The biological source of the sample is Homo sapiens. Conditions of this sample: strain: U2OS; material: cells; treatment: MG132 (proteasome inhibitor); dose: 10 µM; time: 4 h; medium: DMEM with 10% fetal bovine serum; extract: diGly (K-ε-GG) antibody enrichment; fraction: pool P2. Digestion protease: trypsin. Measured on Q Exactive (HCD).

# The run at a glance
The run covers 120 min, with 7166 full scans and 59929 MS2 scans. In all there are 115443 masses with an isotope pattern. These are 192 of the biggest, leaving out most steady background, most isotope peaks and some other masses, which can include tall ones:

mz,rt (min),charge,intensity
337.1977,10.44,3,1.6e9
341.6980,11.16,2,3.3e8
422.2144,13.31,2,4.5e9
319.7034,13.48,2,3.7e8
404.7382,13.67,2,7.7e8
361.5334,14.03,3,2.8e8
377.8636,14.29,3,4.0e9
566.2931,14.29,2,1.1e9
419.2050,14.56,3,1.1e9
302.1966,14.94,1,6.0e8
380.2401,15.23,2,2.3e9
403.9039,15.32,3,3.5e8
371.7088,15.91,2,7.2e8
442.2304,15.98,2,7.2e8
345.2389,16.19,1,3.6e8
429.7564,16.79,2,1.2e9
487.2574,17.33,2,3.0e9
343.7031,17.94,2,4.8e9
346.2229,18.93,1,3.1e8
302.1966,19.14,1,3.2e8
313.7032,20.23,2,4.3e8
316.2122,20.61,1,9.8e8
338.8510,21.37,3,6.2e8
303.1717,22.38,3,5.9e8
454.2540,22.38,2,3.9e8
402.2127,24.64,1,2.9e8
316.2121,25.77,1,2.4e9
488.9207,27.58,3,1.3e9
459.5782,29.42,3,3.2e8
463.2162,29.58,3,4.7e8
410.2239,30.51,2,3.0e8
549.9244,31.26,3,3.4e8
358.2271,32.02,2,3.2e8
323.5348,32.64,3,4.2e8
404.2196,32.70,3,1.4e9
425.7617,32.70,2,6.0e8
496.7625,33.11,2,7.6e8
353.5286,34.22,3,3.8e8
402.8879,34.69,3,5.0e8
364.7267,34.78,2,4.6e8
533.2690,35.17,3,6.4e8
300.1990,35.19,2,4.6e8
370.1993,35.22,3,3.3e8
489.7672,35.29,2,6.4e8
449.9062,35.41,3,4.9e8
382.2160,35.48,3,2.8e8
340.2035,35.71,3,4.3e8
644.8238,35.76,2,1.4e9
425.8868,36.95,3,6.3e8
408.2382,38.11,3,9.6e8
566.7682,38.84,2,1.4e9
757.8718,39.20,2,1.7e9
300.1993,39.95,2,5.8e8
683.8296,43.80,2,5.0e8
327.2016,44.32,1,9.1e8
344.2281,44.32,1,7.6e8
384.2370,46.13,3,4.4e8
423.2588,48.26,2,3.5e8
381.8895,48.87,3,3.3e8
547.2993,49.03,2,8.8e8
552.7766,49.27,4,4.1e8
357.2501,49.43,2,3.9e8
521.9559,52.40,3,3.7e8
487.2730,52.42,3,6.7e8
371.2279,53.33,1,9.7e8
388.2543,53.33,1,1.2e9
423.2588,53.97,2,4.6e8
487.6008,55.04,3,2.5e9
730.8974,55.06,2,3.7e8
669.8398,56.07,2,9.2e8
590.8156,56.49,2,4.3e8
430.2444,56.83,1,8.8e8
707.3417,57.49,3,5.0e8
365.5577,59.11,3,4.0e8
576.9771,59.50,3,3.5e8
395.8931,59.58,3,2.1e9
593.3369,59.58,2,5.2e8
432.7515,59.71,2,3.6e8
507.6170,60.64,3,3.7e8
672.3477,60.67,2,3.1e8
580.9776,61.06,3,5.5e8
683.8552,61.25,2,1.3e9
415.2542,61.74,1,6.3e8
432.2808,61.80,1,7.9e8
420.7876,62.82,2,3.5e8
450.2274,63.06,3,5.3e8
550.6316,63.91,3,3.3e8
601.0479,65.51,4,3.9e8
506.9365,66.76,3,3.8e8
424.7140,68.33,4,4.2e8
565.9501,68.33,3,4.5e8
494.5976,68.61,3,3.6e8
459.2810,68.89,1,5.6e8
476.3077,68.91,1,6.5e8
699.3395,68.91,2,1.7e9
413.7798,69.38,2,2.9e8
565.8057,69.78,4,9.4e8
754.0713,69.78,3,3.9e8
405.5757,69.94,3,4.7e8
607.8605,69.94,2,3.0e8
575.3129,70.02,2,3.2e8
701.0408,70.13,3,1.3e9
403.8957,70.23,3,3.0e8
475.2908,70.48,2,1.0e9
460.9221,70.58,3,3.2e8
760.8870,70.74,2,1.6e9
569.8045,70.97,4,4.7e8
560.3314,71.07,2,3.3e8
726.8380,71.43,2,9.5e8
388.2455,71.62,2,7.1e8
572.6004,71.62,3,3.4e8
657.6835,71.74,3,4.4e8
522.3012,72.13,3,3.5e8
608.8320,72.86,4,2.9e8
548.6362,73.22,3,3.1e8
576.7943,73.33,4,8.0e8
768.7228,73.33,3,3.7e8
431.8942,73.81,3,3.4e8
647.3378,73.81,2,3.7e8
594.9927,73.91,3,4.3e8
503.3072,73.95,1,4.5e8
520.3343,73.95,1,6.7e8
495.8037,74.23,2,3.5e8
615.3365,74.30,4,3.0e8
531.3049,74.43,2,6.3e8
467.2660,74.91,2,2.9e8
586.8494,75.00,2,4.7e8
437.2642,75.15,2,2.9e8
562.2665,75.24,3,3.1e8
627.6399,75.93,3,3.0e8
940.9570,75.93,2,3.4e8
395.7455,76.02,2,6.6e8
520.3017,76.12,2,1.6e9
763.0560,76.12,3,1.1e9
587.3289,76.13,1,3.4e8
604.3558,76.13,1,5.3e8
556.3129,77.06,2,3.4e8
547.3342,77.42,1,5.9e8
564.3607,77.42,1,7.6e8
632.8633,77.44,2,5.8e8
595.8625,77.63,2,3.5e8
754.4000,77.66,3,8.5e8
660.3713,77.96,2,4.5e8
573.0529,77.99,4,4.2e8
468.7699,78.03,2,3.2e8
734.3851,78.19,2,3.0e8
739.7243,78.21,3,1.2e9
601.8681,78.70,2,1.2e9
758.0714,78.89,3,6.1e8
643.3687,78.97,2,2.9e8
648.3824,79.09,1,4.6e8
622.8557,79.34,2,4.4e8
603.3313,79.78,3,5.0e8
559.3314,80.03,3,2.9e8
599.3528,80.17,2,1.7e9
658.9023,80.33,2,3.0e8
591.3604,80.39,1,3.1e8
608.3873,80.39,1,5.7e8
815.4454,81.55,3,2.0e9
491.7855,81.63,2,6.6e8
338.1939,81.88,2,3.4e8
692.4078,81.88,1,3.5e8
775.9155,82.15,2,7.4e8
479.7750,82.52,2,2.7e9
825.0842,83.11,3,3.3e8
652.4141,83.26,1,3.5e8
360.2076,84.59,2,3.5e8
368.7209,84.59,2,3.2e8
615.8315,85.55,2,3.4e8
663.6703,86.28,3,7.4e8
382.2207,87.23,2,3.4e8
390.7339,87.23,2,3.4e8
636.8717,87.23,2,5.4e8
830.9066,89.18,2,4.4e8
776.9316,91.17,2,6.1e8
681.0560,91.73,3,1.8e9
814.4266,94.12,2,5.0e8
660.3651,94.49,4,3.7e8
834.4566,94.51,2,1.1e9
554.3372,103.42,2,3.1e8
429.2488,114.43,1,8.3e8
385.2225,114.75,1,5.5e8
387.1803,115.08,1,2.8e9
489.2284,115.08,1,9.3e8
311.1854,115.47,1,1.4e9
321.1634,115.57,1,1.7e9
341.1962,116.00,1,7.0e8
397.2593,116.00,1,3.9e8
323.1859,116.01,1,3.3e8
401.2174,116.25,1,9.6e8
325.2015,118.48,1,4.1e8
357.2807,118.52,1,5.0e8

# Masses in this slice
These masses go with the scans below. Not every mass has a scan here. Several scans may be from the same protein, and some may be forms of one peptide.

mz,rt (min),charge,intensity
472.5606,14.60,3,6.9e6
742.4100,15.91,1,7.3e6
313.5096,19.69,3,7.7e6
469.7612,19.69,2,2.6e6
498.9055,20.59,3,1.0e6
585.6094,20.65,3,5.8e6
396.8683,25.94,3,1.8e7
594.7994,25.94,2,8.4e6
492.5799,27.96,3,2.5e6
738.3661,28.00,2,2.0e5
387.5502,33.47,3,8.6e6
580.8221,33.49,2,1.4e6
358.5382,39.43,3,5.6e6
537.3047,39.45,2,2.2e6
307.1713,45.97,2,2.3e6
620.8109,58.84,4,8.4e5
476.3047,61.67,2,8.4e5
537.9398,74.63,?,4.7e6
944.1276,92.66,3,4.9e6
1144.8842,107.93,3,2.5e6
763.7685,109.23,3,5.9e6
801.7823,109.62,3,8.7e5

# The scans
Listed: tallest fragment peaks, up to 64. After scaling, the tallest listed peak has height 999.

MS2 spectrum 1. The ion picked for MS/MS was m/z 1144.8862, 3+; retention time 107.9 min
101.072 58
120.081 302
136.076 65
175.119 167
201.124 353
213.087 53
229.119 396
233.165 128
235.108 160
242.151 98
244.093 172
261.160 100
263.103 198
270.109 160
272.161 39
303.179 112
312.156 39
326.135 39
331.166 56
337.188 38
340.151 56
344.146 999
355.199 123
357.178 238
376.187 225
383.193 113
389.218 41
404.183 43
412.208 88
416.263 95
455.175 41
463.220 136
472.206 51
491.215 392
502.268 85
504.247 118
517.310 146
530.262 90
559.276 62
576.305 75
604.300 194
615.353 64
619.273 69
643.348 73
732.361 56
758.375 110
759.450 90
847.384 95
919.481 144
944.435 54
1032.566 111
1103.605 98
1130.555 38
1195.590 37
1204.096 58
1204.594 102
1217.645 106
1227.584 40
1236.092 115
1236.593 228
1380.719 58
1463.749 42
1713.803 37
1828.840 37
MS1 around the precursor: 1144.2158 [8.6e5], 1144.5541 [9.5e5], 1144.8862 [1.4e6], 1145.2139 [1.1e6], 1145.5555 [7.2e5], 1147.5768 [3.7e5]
Identified fragments: 175.119 y(1) +R | 303.179 y(2) +Q | 416.263 y(3) +L | 517.310 y(4) +T | 759.450 y(5) +K(+114.04) | 919.481 y(6) +C(+57.02) | 1032.566 y(7) +L | 1103.605 y(8) +A | 1217.645 y(9) +N | 1380.719 y(10) +Y | 1713.803 y(13) +ADM(+15.99) | 1828.840 y(14) +D | 1236.092 y(20)^2 | 229.119 b(2) +DL | 344.146 b(3) +D | 491.215 b(4) +F | 604.300 b(5) +L | 732.361 b(6) +Q | 847.384 b(7) +D | 1463.749 y(11)-CH4SO | 1204.096 y(20)-CH4SO^2 | 1227.584 y(20)-NH3^2 | 326.135 b(3)-H2O | 201.124 a(2) | 463.220 a(4) | 576.305 a(5) | 213.087 internal PD | 233.165 internal FL-CO | 235.108 internal DF-CO | 242.151 internal LQ | 244.093 internal QD | 261.160 internal FL | 263.103 internal DF | 270.109 internal PDG | 357.178 internal LQD | 376.187 internal LDF | 383.193 internal IPDG | 389.218 internal FLQ | 504.247 internal DFLQ | 530.262 internal PDGLF | 643.348 internal PDGLFL | 101.072 Q immonium | 120.081 F immonium | 136.076 Y immonium | 1204.594 y(20)-CH4SO^2 13C | 1236.593 y(20)^2 13C
Leading candidate: DLDFLQDIPDGLFLDADM(+15.99)YNALC(+57.02)K(+114.04)TLQR picked at isotope +2 (very strong)
From: Phosphatidylinositol 4-phosphate 5-kinase type-1 alpha (PIP5K1A, Q99755)

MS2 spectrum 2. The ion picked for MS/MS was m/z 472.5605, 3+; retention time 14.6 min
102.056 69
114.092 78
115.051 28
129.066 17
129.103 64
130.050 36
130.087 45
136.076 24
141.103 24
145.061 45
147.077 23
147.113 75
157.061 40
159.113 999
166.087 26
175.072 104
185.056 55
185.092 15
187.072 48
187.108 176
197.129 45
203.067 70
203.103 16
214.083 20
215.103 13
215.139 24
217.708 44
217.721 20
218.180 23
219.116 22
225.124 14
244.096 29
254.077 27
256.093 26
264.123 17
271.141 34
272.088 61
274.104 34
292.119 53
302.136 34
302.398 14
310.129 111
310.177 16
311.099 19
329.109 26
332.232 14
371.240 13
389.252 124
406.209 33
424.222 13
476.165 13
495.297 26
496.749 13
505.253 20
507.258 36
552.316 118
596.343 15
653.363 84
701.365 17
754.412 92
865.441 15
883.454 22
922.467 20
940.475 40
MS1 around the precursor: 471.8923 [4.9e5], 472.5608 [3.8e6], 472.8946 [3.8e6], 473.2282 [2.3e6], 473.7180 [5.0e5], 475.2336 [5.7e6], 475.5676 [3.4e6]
Identified fragments: 147.113 y(1) +K | 389.252 y(2) +K(+114.04) | 552.316 y(3) +Y | 653.363 y(4) +T | 754.412 y(5) +T | 883.454 y(6) +E | 940.475 y(7) +G | 187.108 b(2) +SV | 302.136 b(3) +D | 129.103 y(1)-H2O | 130.087 y(1)-NH3 | 371.240 y(2)-H2O | 865.441 y(6)-H2O | 922.467 y(7)-H2O | 505.253 y(8)-H2O^2 | 159.113 a(2) | 145.061 internal SG | 147.077 internal SS-CO | 157.061 internal SS-H2O | 175.072 internal SS | 185.056 internal DS-H2O | 185.092 internal TT-H2O | 187.072 internal GE | 203.067 internal DS | 203.103 internal TT | 215.103 internal VD | 256.093 internal SGE-H2O | 274.104 internal SGE | 406.209 internal YK(+114.04) | 507.258 internal TYK(+114.04) | 102.056 E immonium | 136.076 Y immonium
Leading candidate: SVDSSGETTYK(+114.04)K (very strong)
From: Phosphatidylinositol 4-phosphate 5-kinase type-1 alpha (PIP5K1A, Q99755)

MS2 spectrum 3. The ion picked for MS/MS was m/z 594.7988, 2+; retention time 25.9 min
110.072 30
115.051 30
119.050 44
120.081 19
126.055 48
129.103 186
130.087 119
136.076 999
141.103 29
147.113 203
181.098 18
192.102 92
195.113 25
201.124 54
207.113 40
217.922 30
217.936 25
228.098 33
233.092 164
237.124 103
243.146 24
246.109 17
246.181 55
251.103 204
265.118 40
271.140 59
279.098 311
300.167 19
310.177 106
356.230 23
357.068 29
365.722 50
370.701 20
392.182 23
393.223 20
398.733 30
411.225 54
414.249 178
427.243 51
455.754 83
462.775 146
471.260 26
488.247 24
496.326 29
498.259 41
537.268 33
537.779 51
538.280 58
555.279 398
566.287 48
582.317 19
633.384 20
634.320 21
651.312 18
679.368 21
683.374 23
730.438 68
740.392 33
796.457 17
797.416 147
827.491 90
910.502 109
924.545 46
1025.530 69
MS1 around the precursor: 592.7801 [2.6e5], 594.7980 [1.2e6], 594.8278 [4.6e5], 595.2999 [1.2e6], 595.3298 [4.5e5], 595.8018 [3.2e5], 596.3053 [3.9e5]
Identified fragments: 147.113 y(1) +K | 310.177 y(2) +Y | 411.225 y(3) +T | 498.259 y(4) +S | 555.279 y(5) +G | 797.416 y(6) +K(+114.04) | 910.502 y(7) +L | 455.754 y(7)^2 | 1025.530 y(8) +D | 279.098 b(2) +YD | 392.182 b(3) +L | 634.320 b(4) +K(+114.04) | 129.103 y(1)-H2O | 130.087 y(1)-NH3 | 537.268 y(5)-H2O | 251.103 a(2) | 228.098 internal GST-H2O | 237.124 internal TY-CO | 246.109 internal GST | 265.118 internal TY | 300.167 internal K(+114.04)G | 356.230 internal LK(+114.04) | 471.260 internal DLK(+114.04) | 488.247 internal K(+114.04)GST | 136.076 Y immonium
Leading candidate: YDLK(+114.04)GSTYK (very strong)
From: Phosphatidylinositol 4-phosphate 5-kinase type-1 alpha (PIP5K1A, Q99755) (or a close relative)

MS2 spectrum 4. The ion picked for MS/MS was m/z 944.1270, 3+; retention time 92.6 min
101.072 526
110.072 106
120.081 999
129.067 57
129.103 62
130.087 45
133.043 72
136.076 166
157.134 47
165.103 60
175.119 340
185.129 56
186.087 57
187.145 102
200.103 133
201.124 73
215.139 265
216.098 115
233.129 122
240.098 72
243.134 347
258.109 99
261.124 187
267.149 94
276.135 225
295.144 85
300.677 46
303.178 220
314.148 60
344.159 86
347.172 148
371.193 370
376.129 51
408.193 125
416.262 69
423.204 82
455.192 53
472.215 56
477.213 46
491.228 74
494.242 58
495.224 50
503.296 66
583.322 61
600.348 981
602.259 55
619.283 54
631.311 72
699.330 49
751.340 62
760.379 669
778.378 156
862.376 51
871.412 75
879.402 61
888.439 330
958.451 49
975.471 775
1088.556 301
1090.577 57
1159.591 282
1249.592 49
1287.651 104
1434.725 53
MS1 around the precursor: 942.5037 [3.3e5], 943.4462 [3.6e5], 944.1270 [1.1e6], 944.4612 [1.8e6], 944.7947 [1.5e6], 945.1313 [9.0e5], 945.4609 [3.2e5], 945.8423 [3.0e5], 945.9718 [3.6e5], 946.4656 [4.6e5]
Identified fragments: 175.119 y(1) +R | 303.178 y(2) +Q | 416.262 y(3) +L | 503.296 y(4) +S | 600.348 y(5) +P | 300.677 y(5)^2 | 760.379 y(6) +C(+57.02) | 888.439 y(7) +Q | 975.471 y(8) +S | 1088.556 y(9) +L | 1159.591 y(10) +A | 1287.651 y(11) +Q | 1434.725 y(12) +F | 243.134 b(2) +LE | 371.193 b(3) +Q | 631.311 b(5) +PY | 778.378 b(6) +F | 1249.592 b(11) | 583.322 y(5)-NH3 | 871.412 y(7)-NH3 | 958.451 y(8)-NH3 | 215.139 a(2) | 157.134 internal AL-CO | 185.129 internal AL | 186.087 internal AN | 200.103 internal AQ | 201.124 internal LS | 216.098 internal SQ | 233.129 internal PY-CO | 240.098 internal EQ-H2O | 258.109 internal EQ | 261.124 internal PY | 267.149 internal FF-CO | 276.135 internal QF | 295.144 internal FF | 314.148 internal NAQ | 344.159 internal SANA | 347.172 internal AQF | 376.129 internal SQC(+57.02) | 408.193 internal PYF | 423.204 internal QFF | 494.242 internal AQFF | 495.224 internal PYFS | 101.072 Q immonium | 120.081 F immonium | 133.043 C(cam) immonium | 136.076 Y immonium
Leading candidate: LEQPYFSANAQFFQALSQC(+57.02)PSLQR (very strong)
From: F-box/LRR-repeat protein 18 (FBXL18, Q96ME1)

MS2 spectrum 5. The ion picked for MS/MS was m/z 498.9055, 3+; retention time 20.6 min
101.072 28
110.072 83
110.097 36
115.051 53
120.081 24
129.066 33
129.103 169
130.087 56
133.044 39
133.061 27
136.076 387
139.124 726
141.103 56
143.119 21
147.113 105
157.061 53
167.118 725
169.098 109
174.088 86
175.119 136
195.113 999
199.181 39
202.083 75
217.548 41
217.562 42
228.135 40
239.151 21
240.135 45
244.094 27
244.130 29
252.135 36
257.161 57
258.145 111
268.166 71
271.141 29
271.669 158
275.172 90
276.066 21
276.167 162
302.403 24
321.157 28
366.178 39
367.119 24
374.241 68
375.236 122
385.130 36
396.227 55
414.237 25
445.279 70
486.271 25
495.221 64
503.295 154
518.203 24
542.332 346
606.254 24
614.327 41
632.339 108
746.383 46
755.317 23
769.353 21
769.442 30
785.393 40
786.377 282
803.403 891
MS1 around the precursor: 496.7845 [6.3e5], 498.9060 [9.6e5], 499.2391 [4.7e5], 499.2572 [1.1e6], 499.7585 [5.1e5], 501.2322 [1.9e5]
Identified fragments: 147.113 y(1) +K | 275.172 y(2) +Q | 374.241 y(3) +V | 445.279 y(4) +A | 542.332 y(5) +P | 271.669 y(5)^2 | 202.083 b(2) +NS | 129.103 y(1)-H2O | 130.087 y(1)-NH3 | 257.161 y(2)-H2O | 258.145 y(2)-NH3 | 174.088 a(2) | 268.166 internal PAV | 396.227 internal PAVQ | 518.203 internal K(+114.04)DC(+57.02) | 101.072 Q immonium | 133.044 C(cam) immonium | 136.076 Y immonium
Leading candidate: NSAK(+114.04)DC(+57.02)YPAVQK (very strong)
From: Importin subunit beta-1 (KPNB1, Q14974)

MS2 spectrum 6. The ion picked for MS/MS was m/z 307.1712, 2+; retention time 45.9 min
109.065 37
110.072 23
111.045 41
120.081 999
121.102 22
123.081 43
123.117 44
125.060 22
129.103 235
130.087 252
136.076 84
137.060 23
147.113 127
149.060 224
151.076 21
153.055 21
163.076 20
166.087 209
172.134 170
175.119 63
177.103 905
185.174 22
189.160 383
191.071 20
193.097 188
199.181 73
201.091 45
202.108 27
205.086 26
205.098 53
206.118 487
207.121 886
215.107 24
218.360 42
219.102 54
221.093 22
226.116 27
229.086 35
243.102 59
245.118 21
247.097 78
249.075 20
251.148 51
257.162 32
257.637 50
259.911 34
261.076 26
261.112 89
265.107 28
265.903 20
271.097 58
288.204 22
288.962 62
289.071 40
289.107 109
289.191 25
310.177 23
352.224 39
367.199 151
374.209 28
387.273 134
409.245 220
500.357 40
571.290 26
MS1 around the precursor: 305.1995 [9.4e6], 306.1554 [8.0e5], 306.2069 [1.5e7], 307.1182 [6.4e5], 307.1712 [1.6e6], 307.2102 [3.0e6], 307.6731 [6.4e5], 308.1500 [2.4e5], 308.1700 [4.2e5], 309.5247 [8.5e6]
Identified fragments: none made
Leading candidate: no reliable match

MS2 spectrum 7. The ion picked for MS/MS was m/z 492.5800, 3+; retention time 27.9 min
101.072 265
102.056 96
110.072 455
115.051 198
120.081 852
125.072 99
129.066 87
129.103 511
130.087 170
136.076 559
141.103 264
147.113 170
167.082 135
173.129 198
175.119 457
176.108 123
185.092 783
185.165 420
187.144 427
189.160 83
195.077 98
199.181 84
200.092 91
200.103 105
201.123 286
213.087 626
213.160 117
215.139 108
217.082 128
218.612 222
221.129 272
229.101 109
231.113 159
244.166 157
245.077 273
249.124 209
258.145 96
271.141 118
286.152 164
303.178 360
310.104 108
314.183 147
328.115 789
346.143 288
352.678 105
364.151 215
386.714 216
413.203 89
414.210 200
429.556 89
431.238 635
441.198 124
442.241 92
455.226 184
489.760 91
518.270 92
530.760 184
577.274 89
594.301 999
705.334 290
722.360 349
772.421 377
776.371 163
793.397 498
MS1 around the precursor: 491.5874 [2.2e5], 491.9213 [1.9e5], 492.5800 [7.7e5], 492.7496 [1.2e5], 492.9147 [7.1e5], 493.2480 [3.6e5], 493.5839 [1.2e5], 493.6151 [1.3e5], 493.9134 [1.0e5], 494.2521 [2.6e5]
Identified fragments: 175.119 y(1) +R | 303.178 y(2) +Q | 431.238 y(3) +Q | 594.301 y(4) +Y | 722.360 y(5) +Q | 793.397 y(6) +A | 518.270 y(7)^2 +K(+114.04) | 213.087 b(2) +DP | 328.115 b(3) +D | 441.198 b(4) +I | 286.152 y(2)-NH3 | 414.210 y(3)-NH3 | 577.274 y(4)-NH3 | 705.334 y(5)-NH3 | 776.371 y(6)-NH3 | 195.077 b(2)-H2O | 310.104 b(3)-H2O | 185.092 a(2) | 413.203 a(4) | 200.103 internal AQ | 314.183 internal K(+114.04)A | 442.241 internal K(+114.04)AQ | 101.072 Q immonium | 136.076 Y immonium
Leading candidate: DPDIK(+114.04)AQYQQR (very strong)
From: Importin subunit beta-1 (KPNB1, Q14974)

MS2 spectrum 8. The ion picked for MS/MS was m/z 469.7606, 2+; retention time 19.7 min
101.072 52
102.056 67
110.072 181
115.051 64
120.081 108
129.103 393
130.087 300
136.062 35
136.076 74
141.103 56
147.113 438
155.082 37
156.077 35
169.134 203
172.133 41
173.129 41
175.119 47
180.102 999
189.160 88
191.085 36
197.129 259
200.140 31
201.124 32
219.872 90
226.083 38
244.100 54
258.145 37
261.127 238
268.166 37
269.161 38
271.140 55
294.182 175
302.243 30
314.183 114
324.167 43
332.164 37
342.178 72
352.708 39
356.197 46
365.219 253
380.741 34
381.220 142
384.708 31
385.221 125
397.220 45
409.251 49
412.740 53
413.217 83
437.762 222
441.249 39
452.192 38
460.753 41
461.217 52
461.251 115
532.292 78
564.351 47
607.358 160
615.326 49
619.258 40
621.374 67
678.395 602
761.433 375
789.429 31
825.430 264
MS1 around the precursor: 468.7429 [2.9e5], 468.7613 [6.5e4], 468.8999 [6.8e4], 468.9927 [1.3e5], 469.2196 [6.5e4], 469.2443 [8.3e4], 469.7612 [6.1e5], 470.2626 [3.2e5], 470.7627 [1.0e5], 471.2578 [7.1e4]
Identified fragments: 147.113 y(1) +K | 294.182 y(2) +F | 365.219 y(3) +A | 607.358 y(4) +K(+114.04) | 678.395 y(5) +A | 825.430 y(6) +M(+15.99) | 413.217 y(6)^2 | 261.127 b(2) +IM(+15.99) | 332.164 b(3) +A | 129.103 y(1)-H2O | 130.087 y(1)-NH3 | 761.433 y(6)-CH4SO | 381.220 y(6)-CH4SO^2 | 197.129 b(2)-CH4SO | 268.166 b(3)-CH4SO | 437.762 prec-CH4SO^2 | 460.753 prec-H2O^2 | 461.251 prec-NH3^2 | 385.221 internal AK(+114.04)A | 461.217 internal M(+15.99)AK(+114.04) | 532.292 internal AK(+114.04)AF | 120.081 F immonium
Leading candidate: IM(+15.99)AK(+114.04)AFK (very strong)
From: CCR4-NOT transcription complex subunit 11 (CNOT11, Q9UKZ1)

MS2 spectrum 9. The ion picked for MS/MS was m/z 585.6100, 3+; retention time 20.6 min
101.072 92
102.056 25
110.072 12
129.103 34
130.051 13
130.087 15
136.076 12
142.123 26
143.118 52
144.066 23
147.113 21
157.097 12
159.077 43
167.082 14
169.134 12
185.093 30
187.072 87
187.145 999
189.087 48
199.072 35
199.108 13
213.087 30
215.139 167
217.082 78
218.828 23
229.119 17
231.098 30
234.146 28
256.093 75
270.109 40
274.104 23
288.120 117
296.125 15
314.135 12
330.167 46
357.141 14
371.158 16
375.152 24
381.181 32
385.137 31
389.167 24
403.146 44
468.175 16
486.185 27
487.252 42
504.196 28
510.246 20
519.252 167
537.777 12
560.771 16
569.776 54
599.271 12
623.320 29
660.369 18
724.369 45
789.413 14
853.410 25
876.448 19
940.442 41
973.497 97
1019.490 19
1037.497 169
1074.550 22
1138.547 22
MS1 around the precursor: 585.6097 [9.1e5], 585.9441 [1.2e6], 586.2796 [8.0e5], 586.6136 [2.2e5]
Identified fragments: 147.113 y(1) +K | 234.146 y(2) +S | 381.181 y(3) +M(+15.99) | 623.320 y(4) +K(+114.04) | 724.369 y(5) +T | 853.410 y(6) +E | 940.442 y(7) +S | 1037.497 y(8) +P | 519.252 y(8)^2 | 1138.547 y(9) +T | 569.776 y(9)^2 | 215.139 b(2) +TL | 330.167 b(3) +D | 129.103 y(1)-H2O | 130.087 y(1)-NH3 | 660.369 y(5)-CH4SO | 789.413 y(6)-CH4SO | 876.448 y(7)-CH4SO | 973.497 y(8)-CH4SO | 1019.490 y(8)-H2O | 487.252 y(8)-CH4SO^2 | 510.246 y(8)-H2O^2 | 1074.550 y(9)-CH4SO | 537.777 y(9)-CH4SO^2 | 560.771 y(9)-H2O^2 | 599.271 b(6)-H2O | 187.145 a(2) | 157.097 internal PS-CO | 159.077 internal TG | 167.082 internal PS-H2O | 185.093 internal PS | 187.072 internal GE | 189.087 internal DT-CO | 199.072 internal DT-H2O | 199.108 internal TP | 213.087 internal ET-H2O | 217.082 internal DT | 229.119 internal LD | 231.098 internal ET | 256.093 internal DTG-H2O | 270.109 internal TGE-H2O | 274.104 internal DTG | 288.120 internal TGE | 296.125 internal PSE-H2O | 314.135 internal PSE | 389.167 internal TGET | 403.146 internal DTGE | 102.056 E immonium
Leading candidate: TLDTGETPSETK(+114.04)M(+15.99)SK (very strong)
From: CCR4-NOT transcription complex subunit 11 (CNOT11, Q9UKZ1)

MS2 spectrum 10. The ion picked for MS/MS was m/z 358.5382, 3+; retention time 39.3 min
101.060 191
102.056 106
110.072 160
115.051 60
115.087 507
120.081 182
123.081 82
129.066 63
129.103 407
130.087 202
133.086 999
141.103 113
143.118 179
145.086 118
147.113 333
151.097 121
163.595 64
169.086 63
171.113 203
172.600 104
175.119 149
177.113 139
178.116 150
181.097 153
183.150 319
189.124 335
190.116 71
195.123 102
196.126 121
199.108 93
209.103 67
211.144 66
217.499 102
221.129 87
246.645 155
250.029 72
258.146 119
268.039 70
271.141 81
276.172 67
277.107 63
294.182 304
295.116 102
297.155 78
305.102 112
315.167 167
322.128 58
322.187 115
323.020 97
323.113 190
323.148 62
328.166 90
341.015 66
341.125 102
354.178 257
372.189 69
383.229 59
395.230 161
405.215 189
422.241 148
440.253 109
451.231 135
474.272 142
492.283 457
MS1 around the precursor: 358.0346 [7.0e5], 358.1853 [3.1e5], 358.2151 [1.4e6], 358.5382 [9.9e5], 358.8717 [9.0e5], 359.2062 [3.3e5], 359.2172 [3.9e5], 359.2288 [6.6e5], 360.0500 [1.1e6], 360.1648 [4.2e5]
Identified fragments: 147.113 y(1) +K | 294.182 y(2) +F | 395.230 y(3) +T | 492.283 y(4) +P | 246.645 y(4)^2 | 372.189 b(2) +EK(+114.04) | 129.103 y(1)-H2O | 130.087 y(1)-NH3 | 276.172 y(2)-H2O | 474.272 y(4)-H2O | 354.178 b(2)-H2O | 451.231 b(3)-H2O | 102.056 a(1) | 120.081 F immonium
Leading candidate: EK(+114.04)PLPTFK (strong)
From: Phosphatidylinositol 4-phosphate 5-kinase type-1 alpha (PIP5K1A, Q99755) (or a close relative)

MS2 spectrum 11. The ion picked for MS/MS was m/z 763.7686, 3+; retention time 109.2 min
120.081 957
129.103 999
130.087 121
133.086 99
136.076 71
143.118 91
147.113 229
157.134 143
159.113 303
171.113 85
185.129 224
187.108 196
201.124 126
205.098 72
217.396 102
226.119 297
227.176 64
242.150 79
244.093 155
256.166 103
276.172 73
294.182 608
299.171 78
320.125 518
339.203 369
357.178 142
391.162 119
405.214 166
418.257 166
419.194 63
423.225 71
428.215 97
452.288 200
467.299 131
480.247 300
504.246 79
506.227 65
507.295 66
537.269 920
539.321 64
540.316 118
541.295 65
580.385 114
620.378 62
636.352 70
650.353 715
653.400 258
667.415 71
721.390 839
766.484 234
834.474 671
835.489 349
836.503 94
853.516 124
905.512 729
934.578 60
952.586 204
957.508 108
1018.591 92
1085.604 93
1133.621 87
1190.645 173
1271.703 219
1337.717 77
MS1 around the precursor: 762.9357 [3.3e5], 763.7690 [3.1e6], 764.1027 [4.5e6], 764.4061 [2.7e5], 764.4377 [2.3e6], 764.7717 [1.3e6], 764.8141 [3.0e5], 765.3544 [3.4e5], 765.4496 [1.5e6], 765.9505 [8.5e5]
Identified fragments: 147.113 y(1) +K | 294.182 y(2) +F | 423.225 y(3) +E | 480.247 y(4) +G | 537.269 y(5) +G | 650.353 y(6) +I | 721.390 y(7) +A | 834.474 y(8) +L | 905.512 y(9) +A | 1018.591 y(10) +I | 1133.621 y(11) +D | 1190.645 y(12) +G | 1337.717 y(13) +F | 187.108 b(2) +SV | 540.316 b(5) +KPQ | 653.400 b(6) +I | 766.484 b(7) +L | 853.516 b(8) +S | 952.586 b(9) +V | 1271.703 b(12) +FGD | 636.352 b(12)^2 | 129.103 y(1)-H2O | 130.087 y(1)-NH3 | 276.172 y(2)-H2O | 405.214 y(3)-H2O | 418.257 b(8)-H2O^2 | 934.578 b(9)-H2O | 159.113 a(2) | 143.118 internal IG-CO | 157.134 internal IA-CO | 171.113 internal IG | 185.129 internal IA | 201.124 internal LS | 205.098 internal FG | 226.119 internal PQ | 227.176 internal IL | 242.150 internal QI | 244.093 internal GGE | 256.166 internal ALA | 299.171 internal AIGG | 320.125 internal FGD | 339.203 internal PQI | 357.178 internal GDIA | 391.162 internal GGEF | 419.194 internal VFGD | 452.288 internal PQIL | 467.299 internal KPQI | 539.321 internal PQILS | 120.081 F immonium
Leading candidate: SVKPQILSVFGDIALAIGGEFK (very strong)
From: Importin subunit beta-1 (KPNB1, Q14974)

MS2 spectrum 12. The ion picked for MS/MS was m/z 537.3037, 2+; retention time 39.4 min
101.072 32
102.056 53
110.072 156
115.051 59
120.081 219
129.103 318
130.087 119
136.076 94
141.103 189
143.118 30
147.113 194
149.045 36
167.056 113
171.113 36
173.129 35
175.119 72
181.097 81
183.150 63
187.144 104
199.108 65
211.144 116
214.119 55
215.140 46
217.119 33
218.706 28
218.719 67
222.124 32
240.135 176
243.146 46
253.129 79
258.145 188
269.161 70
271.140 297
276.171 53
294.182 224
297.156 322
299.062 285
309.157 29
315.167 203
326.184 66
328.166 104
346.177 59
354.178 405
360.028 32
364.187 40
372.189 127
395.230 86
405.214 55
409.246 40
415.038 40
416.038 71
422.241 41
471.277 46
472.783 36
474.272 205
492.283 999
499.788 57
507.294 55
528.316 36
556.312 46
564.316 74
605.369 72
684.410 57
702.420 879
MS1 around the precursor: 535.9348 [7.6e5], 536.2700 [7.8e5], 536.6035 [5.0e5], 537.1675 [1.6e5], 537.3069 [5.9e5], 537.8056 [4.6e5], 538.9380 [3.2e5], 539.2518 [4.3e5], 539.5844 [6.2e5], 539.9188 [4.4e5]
The same neutral mass as scan 10, in a different charge state and at about the same time. The peaks in common include that scan's b(2), y(1), y(2), y(3) and y(4).
Identified fragments: 147.113 y(1) +K | 294.182 y(2) +F | 395.230 y(3) +T | 492.283 y(4) +P | 605.369 y(5) +L | 702.420 y(6) +P | 472.783 y(7)^2 +K(+114.04) | 372.189 b(2) +EK(+114.04) | 129.103 y(1)-H2O | 130.087 y(1)-NH3 | 276.171 y(2)-H2O | 474.272 y(4)-H2O | 684.410 y(6)-H2O | 354.178 b(2)-H2O | 564.316 b(4)-H2O | 102.056 a(1) | 171.113 internal PT-CO | 181.097 internal PT-H2O | 183.150 internal PL-CO | 199.108 internal PT | 211.144 internal PL | 328.166 internal PTF-H2O | 346.177 internal PTF | 409.246 internal PLPT | 556.312 internal PLPTF | 120.081 F immonium
Leading candidate: EK(+114.04)PLPTFK (very strong)
From: Phosphatidylinositol 4-phosphate 5-kinase type-1 alpha (PIP5K1A, Q99755) (or a close relative)

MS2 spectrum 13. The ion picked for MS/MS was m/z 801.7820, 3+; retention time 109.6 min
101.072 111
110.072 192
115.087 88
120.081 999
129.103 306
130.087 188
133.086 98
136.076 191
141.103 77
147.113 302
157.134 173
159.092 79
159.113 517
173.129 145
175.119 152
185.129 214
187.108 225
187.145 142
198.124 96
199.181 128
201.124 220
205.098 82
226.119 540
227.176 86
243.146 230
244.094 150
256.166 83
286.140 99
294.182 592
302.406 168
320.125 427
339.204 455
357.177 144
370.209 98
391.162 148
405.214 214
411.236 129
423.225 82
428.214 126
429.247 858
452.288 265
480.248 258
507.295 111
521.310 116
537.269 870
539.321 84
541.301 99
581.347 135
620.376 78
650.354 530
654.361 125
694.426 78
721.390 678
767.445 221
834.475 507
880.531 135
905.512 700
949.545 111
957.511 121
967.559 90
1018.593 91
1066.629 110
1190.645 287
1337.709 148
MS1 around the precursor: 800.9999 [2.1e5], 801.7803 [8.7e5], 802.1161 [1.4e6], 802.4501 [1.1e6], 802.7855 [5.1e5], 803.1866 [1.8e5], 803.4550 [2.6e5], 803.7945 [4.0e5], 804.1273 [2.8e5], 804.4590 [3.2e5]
Relative to scan 11, this peptide measures about 114.04 Da heavier. Recurring here: that scan's y(5), y(6), y(7), y(8), y(9), y(10), y(12) and y(13). Moved by the same mass: scan 11's b(5) to 654.361, b(6) to 767.445, b(7) to 880.531, b(8) to 967.559, b(9) to 1066.629.
Identified fragments: 147.113 y(1) +K | 294.182 y(2) +F | 423.225 y(3) +E | 480.248 y(4) +G | 537.269 y(5) +G | 650.354 y(6) +I | 721.390 y(7) +A | 834.475 y(8) +L | 905.512 y(9) +A | 1018.593 y(10) +I | 1190.645 y(12) +GD | 1337.709 y(13) +F | 187.108 b(2) +SV | 429.247 b(3) +K(+114.04) | 654.361 b(5) +PQ | 767.445 b(6) +I | 880.531 b(7) +L | 967.559 b(8) +S | 1066.629 b(9) +V | 129.103 y(1)-H2O | 130.087 y(1)-NH3 | 405.214 y(3)-H2O | 411.236 b(3)-H2O | 949.545 b(8)-H2O | 159.113 a(2) | 157.134 internal IA-CO | 173.129 internal LS-CO | 185.129 internal IA | 198.124 internal PQ-CO | 199.181 internal IL-CO | 201.124 internal LS | 205.098 internal FG | 226.119 internal PQ | 227.176 internal IL | 244.094 internal GGE | 256.166 internal ALA | 286.140 internal GDI | 320.125 internal FGD | 339.204 internal PQI | 357.177 internal GDIA | 391.162 internal GGEF | 452.288 internal PQIL | 539.321 internal PQILS | 581.347 internal K(+114.04)PQI | 101.072 Q immonium | 120.081 F immonium
Leading candidate: SVK(+114.04)PQILSVFGDIALAIGGEFK (very strong)
From: Importin subunit beta-1 (KPNB1, Q14974)

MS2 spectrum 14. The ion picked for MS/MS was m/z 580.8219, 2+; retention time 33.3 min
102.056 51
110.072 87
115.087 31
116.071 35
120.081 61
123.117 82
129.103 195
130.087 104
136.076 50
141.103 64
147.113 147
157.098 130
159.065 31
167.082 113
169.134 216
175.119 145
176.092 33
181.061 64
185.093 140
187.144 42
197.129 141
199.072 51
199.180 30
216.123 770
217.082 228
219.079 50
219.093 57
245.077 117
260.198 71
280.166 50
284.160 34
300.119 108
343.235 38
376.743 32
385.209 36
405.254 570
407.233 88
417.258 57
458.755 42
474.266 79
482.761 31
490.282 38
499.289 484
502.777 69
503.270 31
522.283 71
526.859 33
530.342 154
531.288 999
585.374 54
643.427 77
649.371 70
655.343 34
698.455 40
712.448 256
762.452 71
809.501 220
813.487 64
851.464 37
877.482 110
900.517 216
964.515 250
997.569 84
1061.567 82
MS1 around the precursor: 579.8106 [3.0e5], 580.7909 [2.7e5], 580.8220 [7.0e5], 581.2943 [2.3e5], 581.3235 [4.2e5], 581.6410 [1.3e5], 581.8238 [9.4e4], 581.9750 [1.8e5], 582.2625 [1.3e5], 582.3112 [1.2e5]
Identified fragments: 147.113 y(1) +K | 260.198 y(2) +L | 407.233 y(3) +M(+15.99) | 649.371 y(4) +K(+114.04) | 762.452 y(5) +L | 877.482 y(6) +D | 964.515 y(7) +S | 482.761 y(7)^2 | 1061.567 y(8) +P | 531.288 y(8)^2 | 197.129 b(2) +VP | 284.160 b(3) +S | 129.103 y(1)-H2O | 130.087 y(1)-NH3 | 343.235 y(3)-CH4SO | 585.374 y(4)-CH4SO | 698.455 y(5)-CH4SO | 813.487 y(6)-CH4SO | 900.517 y(7)-CH4SO | 997.569 y(8)-CH4SO | 499.289 y(8)-CH4SO^2 | 522.283 y(8)-H2O^2 | 169.134 a(2) | 300.119 internal PSD | 655.343 internal PSDLK(+114.04)
Leading candidate: VPSDLK(+114.04)M(+15.99)LK (very strong)
From: E3 ubiquitin-protein ligase TRIM37 (TRIM37, O94972)

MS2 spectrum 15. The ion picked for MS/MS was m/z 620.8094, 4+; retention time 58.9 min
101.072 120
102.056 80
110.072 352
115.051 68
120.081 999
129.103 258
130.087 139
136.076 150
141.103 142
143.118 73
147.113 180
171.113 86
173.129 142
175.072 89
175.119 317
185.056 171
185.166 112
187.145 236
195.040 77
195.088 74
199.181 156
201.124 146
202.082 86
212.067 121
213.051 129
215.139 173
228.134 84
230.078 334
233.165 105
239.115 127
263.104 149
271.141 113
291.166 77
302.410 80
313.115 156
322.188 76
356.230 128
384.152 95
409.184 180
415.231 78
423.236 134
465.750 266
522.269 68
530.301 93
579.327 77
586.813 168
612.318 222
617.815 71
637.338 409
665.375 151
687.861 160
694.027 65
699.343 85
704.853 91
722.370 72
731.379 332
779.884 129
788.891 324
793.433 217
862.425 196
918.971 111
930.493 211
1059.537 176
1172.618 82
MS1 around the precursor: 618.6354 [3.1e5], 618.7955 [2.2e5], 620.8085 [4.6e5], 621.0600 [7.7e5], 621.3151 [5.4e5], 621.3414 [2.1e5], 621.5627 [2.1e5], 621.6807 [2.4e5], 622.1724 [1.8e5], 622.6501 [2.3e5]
Identified fragments: none made
Leading candidate: no confident match

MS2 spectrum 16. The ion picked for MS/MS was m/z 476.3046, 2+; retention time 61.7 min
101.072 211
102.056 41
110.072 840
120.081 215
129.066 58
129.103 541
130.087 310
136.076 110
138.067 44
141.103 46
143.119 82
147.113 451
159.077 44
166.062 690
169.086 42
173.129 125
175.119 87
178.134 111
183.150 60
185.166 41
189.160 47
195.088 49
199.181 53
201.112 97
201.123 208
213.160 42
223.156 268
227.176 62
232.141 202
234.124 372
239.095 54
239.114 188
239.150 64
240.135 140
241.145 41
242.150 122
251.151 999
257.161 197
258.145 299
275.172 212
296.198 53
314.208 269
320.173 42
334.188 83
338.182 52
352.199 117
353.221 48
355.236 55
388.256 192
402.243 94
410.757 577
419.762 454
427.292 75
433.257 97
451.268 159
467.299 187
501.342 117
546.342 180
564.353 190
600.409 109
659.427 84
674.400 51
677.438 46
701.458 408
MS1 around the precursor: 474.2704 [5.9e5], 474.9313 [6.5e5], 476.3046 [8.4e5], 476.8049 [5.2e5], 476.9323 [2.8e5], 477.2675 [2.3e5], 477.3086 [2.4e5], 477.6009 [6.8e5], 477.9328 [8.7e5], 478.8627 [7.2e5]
Identified fragments: 147.113 y(1) +K | 275.172 y(2) +Q | 388.256 y(3) +L | 501.342 y(4) +L | 600.409 y(5) +V | 701.458 y(6) +T | 419.762 y(7)^2 +H | 251.151 b(2) +IH | 352.199 b(3) +T | 451.268 b(4) +V | 564.353 b(5) +L | 677.438 b(6) +L | 129.103 y(1)-H2O | 130.087 y(1)-NH3 | 257.161 y(2)-H2O | 258.145 y(2)-NH3 | 410.757 y(7)-H2O^2 | 334.188 b(3)-H2O | 433.257 b(4)-H2O | 546.342 b(5)-H2O | 659.427 b(6)-H2O | 223.156 a(2) | 467.299 prec-H2O^2 | 173.129 internal TV-CO | 185.166 internal VL-CO | 199.181 internal LL-CO | 201.123 internal TV | 213.160 internal VL | 227.176 internal LL | 239.114 internal HT | 242.150 internal LQ | 296.198 internal TVL-H2O | 314.208 internal TVL | 320.173 internal HTV-H2O | 338.182 internal HTV | 355.236 internal LLQ | 427.292 internal TVLL | 101.072 Q immonium | 110.072 H immonium
Leading candidate: IHTVLLQK (very strong)
From: F-box/LRR-repeat protein 18 (FBXL18, Q96ME1)

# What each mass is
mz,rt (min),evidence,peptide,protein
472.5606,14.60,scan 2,SVDSSGETTYK(+114.04)K,PIP5K1A
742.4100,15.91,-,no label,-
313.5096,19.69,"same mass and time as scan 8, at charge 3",IM(+15.99)AK(+114.04)AFK,CNOT11
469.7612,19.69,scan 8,IM(+15.99)AK(+114.04)AFK,CNOT11
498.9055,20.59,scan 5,NSAK(+114.04)DC(+57.02)YPAVQK,KPNB1
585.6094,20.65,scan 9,TLDTGETPSETK(+114.04)M(+15.99)SK,CNOT11
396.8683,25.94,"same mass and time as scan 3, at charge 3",YDLK(+114.04)GSTYK,PIP5K1A (or a close relative)
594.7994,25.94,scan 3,YDLK(+114.04)GSTYK,PIP5K1A (or a close relative)
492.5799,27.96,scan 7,DPDIK(+114.04)AQYQQR,KPNB1
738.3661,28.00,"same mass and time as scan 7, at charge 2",DPDIK(+114.04)AQYQQR,KPNB1
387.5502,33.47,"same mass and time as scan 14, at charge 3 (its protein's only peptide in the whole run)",VPSDLK(+114.04)M(+15.99)LK,TRIM37 (rests on one peptide)
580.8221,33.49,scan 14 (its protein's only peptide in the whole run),VPSDLK(+114.04)M(+15.99)LK,TRIM37 (rests on one peptide)
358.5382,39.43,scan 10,EK(+114.04)PLPTFK,PIP5K1A (or a close relative)
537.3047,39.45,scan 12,EK(+114.04)PLPTFK,PIP5K1A (or a close relative)
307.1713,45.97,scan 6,no label,-
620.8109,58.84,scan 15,no label,-
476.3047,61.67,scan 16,IHTVLLQK,FBXL18
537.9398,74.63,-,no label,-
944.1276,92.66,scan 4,LEQPYFSANAQFFQALSQC(+57.02)PSLQR,FBXL18
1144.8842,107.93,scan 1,DLDFLQDIPDGLFLDADM(+15.99)YNALC(+57.02)K(+114.04)TLQR picked at isotope +2,PIP5K1A
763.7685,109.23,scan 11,SVKPQILSVFGDIALAIGGEFK,KPNB1
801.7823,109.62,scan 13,SVK(+114.04)PQILSVFGDIALAIGGEFK,KPNB1

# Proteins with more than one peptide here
- Scans 1, 2, 3, 10 and 12: 4 peptides of Phosphatidylinositol 4-phosphate 5-kinase type-1 alpha (PIP5K1A, Q99755). These scans cover residues 68-79, 258-266 and 275-310 of its 562 residues. 2 of the peptides could also come from a close relative.
- Scans 4 and 16: 2 peptides of F-box/LRR-repeat protein 18 (FBXL18, Q96ME1). These scans cover residues 69-76 and 595-618 of its 718 residues.
- Scans 5, 7, 11 and 13: 3 peptides of Importin subunit beta-1 (KPNB1, Q14974). These scans cover residues 69-79, 538-549 and 708-729 of its 876 residues.
- Scans 8 and 9: 2 peptides of CCR4-NOT transcription complex subunit 11 (CNOT11, Q9UKZ1). These scans cover residues 329-335 and 496-510 of its 510 residues.